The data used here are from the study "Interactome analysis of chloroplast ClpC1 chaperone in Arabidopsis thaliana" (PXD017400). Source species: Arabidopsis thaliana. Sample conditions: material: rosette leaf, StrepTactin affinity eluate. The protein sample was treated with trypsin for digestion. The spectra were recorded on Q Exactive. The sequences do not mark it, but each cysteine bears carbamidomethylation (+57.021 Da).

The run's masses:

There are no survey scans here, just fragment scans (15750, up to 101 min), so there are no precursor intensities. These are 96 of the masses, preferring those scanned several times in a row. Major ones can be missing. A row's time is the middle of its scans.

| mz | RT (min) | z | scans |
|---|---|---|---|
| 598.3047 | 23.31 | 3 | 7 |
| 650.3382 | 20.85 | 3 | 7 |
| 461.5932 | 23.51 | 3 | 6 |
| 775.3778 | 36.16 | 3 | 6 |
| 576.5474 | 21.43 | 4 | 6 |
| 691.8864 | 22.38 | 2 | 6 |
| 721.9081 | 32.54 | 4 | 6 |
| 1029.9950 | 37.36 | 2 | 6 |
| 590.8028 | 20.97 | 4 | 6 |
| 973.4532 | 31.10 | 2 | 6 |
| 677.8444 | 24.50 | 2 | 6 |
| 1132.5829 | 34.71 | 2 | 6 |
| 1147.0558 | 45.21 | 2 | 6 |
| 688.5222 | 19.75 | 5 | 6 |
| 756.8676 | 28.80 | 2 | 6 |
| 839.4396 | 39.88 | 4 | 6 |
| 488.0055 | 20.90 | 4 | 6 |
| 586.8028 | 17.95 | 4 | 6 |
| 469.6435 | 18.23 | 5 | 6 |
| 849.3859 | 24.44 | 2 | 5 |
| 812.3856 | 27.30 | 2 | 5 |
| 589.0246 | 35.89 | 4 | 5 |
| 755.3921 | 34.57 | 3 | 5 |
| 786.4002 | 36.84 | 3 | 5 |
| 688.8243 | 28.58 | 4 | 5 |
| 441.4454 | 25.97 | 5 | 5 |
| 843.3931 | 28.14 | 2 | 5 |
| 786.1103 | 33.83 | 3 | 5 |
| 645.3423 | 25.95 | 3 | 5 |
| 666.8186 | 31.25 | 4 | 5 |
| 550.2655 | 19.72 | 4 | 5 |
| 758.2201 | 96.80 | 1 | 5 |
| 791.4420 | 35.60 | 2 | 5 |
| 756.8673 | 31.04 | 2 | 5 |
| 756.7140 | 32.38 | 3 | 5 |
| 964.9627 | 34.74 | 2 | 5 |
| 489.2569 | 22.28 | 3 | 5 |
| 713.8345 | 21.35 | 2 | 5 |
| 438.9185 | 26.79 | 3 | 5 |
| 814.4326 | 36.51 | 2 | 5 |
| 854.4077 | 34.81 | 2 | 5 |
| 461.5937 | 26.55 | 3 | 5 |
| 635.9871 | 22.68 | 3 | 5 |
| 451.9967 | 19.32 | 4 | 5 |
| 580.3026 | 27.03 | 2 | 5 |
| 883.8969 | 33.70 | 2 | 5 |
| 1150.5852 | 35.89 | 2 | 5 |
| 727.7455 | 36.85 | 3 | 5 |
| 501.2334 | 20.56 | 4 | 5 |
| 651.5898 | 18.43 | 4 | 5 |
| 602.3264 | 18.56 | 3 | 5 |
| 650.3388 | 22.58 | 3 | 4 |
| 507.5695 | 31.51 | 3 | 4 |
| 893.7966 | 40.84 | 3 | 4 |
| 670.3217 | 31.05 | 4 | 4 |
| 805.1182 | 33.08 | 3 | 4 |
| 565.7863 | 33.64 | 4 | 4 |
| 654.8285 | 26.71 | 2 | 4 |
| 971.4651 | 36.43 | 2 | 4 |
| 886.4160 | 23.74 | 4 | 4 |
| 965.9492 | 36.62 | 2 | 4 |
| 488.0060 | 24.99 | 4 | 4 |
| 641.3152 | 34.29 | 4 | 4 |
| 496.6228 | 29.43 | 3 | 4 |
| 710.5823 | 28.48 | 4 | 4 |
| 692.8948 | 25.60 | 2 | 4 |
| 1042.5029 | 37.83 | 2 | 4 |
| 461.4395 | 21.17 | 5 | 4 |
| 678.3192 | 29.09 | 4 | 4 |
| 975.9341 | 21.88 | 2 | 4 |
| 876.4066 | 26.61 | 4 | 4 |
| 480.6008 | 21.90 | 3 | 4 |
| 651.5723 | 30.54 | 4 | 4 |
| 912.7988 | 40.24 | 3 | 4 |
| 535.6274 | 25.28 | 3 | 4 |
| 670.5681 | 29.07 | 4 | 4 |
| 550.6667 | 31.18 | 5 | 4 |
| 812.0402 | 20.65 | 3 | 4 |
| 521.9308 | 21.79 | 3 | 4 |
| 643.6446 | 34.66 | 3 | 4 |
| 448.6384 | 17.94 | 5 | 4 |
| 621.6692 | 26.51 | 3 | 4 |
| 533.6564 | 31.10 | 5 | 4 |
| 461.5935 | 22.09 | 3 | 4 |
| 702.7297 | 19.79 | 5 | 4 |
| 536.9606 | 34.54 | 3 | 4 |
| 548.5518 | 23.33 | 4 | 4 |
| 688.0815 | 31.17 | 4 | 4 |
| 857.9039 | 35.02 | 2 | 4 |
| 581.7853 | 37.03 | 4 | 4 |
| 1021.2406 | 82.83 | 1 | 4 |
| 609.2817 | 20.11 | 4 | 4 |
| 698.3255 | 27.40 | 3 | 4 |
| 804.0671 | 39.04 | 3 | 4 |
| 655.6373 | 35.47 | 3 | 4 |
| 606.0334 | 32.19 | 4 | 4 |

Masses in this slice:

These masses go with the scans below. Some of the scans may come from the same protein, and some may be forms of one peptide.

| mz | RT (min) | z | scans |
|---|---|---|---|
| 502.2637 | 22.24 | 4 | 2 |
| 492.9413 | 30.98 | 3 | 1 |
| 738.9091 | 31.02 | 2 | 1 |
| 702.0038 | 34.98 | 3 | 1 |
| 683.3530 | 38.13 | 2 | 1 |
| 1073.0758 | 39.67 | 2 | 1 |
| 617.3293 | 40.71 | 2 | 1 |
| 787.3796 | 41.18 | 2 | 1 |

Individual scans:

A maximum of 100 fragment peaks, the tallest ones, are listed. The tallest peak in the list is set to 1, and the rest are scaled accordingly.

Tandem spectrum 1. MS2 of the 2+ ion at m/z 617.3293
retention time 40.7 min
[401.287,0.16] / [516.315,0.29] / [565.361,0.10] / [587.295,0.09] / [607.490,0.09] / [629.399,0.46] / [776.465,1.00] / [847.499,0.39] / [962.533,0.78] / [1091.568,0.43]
Fragment assignments: {"y3": 401.287, "y4": 516.315, "y5": 629.399, "y6": 776.465, "y7": 847.499, "y8": 962.533, "y9": 1091.568}
Proposed sequence: AAEDAFLDLIR
Posterior probability: 0.99

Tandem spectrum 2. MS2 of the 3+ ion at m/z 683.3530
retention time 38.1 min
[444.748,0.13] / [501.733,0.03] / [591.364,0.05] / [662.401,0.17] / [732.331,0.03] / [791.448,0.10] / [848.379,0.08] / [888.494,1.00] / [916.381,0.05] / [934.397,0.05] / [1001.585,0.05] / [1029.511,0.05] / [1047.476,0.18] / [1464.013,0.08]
Fragment assignments: {"y8++": 444.748, "y5": 591.364, "y6": 662.401, "b7": 732.331, "y7": 791.448, "y8": 888.494, "b9-H2O": 916.381, "b9": 934.397, "y9": 1001.585, "b10": 1047.476}
Proposed sequence: AQKGESMDSLLPEAFAVVR
Posterior probability: 0.90

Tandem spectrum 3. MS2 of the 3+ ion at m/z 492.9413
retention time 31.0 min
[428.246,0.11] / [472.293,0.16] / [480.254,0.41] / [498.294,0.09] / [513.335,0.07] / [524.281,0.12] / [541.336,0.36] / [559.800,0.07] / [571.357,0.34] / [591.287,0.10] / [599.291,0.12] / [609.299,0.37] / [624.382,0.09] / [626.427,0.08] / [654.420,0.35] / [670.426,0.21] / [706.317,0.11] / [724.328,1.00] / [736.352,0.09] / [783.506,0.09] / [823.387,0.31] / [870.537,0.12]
Fragment assignments: {"b4": 428.246, "y4": 480.254, "b5": 541.336, "y5-H2O": 591.287, "y5": 609.299, "a6": 626.427, "b6": 654.420, "y6-H2O": 706.317, "y6": 724.328, "y7": 823.387}
Proposed sequence: AKEVLIVDEFTGR
Posterior probability: 0.99

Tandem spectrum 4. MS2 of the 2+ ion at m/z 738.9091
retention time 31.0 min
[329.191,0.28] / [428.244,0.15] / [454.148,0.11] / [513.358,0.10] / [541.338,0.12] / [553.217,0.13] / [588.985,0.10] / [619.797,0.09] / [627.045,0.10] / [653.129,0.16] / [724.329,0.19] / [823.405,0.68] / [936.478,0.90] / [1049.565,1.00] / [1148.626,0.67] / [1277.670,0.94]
The same neutral mass as scan 3, at another charge and at about the same time. Shared peaks include scan 3's b4, b5, y6 and y7.
Fragment assignments: {"b4": 428.244, "b5": 541.338, "y6": 724.329, "y7": 823.405, "y8": 936.478, "y9": 1049.565, "y10": 1148.626, "y11": 1277.670}
Proposed sequence: AKEVLIVDEFTGR
Posterior probability: 0.99

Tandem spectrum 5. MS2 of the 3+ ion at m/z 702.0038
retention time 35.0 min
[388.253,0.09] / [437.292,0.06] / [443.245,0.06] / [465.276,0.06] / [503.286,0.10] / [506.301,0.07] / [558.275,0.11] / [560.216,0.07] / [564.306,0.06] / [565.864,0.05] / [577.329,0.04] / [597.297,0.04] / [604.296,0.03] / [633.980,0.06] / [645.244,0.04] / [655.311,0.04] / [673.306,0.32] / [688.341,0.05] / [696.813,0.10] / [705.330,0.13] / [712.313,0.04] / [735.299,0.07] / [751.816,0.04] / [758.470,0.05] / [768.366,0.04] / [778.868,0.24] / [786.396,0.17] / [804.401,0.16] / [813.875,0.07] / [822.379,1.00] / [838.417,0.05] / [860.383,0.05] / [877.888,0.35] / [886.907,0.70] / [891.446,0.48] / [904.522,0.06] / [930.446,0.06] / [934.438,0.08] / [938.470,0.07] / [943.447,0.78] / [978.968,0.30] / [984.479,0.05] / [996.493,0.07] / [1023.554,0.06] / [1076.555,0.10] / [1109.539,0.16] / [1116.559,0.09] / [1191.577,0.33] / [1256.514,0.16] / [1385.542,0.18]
Fragment assignments: {"y3": 388.253, "y4": 503.286, "y12-NH3++": 696.813, "y12++": 705.330, "y13++": 778.868, "y7-H2O": 786.396, "y7": 804.401, "y14-NH3++": 813.875, "y14++": 822.379, "y15-H2O++": 877.888, "y15++": 886.907, "y8": 891.446, "y16-H2O++": 934.438, "y16++": 943.447, "y17++": 978.968, "y10": 1076.555, "y11": 1191.577}
Proposed sequence: FALESFW(diox)DGKSTAEDLQK
Posterior probability: 0.90

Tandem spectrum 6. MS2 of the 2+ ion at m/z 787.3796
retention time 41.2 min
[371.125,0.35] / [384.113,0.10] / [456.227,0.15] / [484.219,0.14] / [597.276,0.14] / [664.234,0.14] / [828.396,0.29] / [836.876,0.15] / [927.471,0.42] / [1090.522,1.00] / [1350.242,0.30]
Fragment assignments: {"a5": 456.227, "b5": 484.219, "y6": 828.396, "y7": 927.471, "y8": 1090.522}
Proposed sequence: (pyro)-QAMGIYVTNYQFR
Posterior probability: 0.90

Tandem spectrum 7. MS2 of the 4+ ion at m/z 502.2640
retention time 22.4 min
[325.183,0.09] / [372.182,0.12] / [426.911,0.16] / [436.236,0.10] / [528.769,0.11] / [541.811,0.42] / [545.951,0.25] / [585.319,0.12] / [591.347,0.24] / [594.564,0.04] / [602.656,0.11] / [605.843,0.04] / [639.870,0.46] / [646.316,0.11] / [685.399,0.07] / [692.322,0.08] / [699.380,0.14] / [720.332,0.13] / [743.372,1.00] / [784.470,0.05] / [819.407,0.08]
Fragment assignments: {"y6++": 372.182, "y7++": 436.236, "y9++": 528.769, "y14+++": 545.951, "y10++": 585.319, "y16+++": 602.656, "y5": 646.316, "y12++": 699.380, "b7-H2O": 720.332, "y6": 743.372, "b8-H2O": 819.407}
Proposed sequence: EAGITHEVLNAKPENVER
Posterior probability: 0.90

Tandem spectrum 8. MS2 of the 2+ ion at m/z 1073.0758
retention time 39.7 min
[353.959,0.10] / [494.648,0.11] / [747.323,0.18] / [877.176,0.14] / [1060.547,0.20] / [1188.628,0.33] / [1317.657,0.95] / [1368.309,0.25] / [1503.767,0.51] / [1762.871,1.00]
Fragment assignments: {"y9": 1060.547, "y10": 1188.628, "y11": 1317.657, "y13": 1503.767, "y16": 1762.871}
Proposed sequence: AVLVGTTSVEQSDELSQLLR
Posterior probability: 0.90

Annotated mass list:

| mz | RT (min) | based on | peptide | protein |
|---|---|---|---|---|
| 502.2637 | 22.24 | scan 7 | EAGITHEVLNAKPENVER | SECA1 |
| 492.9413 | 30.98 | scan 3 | AKEVLIVDEFTGR | SECA1 |
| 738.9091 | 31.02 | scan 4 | AKEVLIVDEFTGR | SECA1 |
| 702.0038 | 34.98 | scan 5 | FALESFW(diox)DGKSTAEDLQK | MS1 |
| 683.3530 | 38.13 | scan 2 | AQKGESMDSLLPEAFAVVR | SECA1 |
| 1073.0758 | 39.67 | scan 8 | AVLVGTTSVEQSDELSQLLR | SECA1 |
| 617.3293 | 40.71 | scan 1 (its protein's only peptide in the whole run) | AAEDAFLDLIR | SCYL2A (or a close relative) (rests on one peptide) |
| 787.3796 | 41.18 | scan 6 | (pyro)-QAMGIYVTNYQFR | NRPB2 |

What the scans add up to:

- Scans 2, 3, 4, 7 and 8: 4 peptides of Protein translocase subunit SECA1, chloroplastic (SECA1, Q9SYI0). These scans cover residues 128-146, 385-397 and 506-543 of its 1022 residues.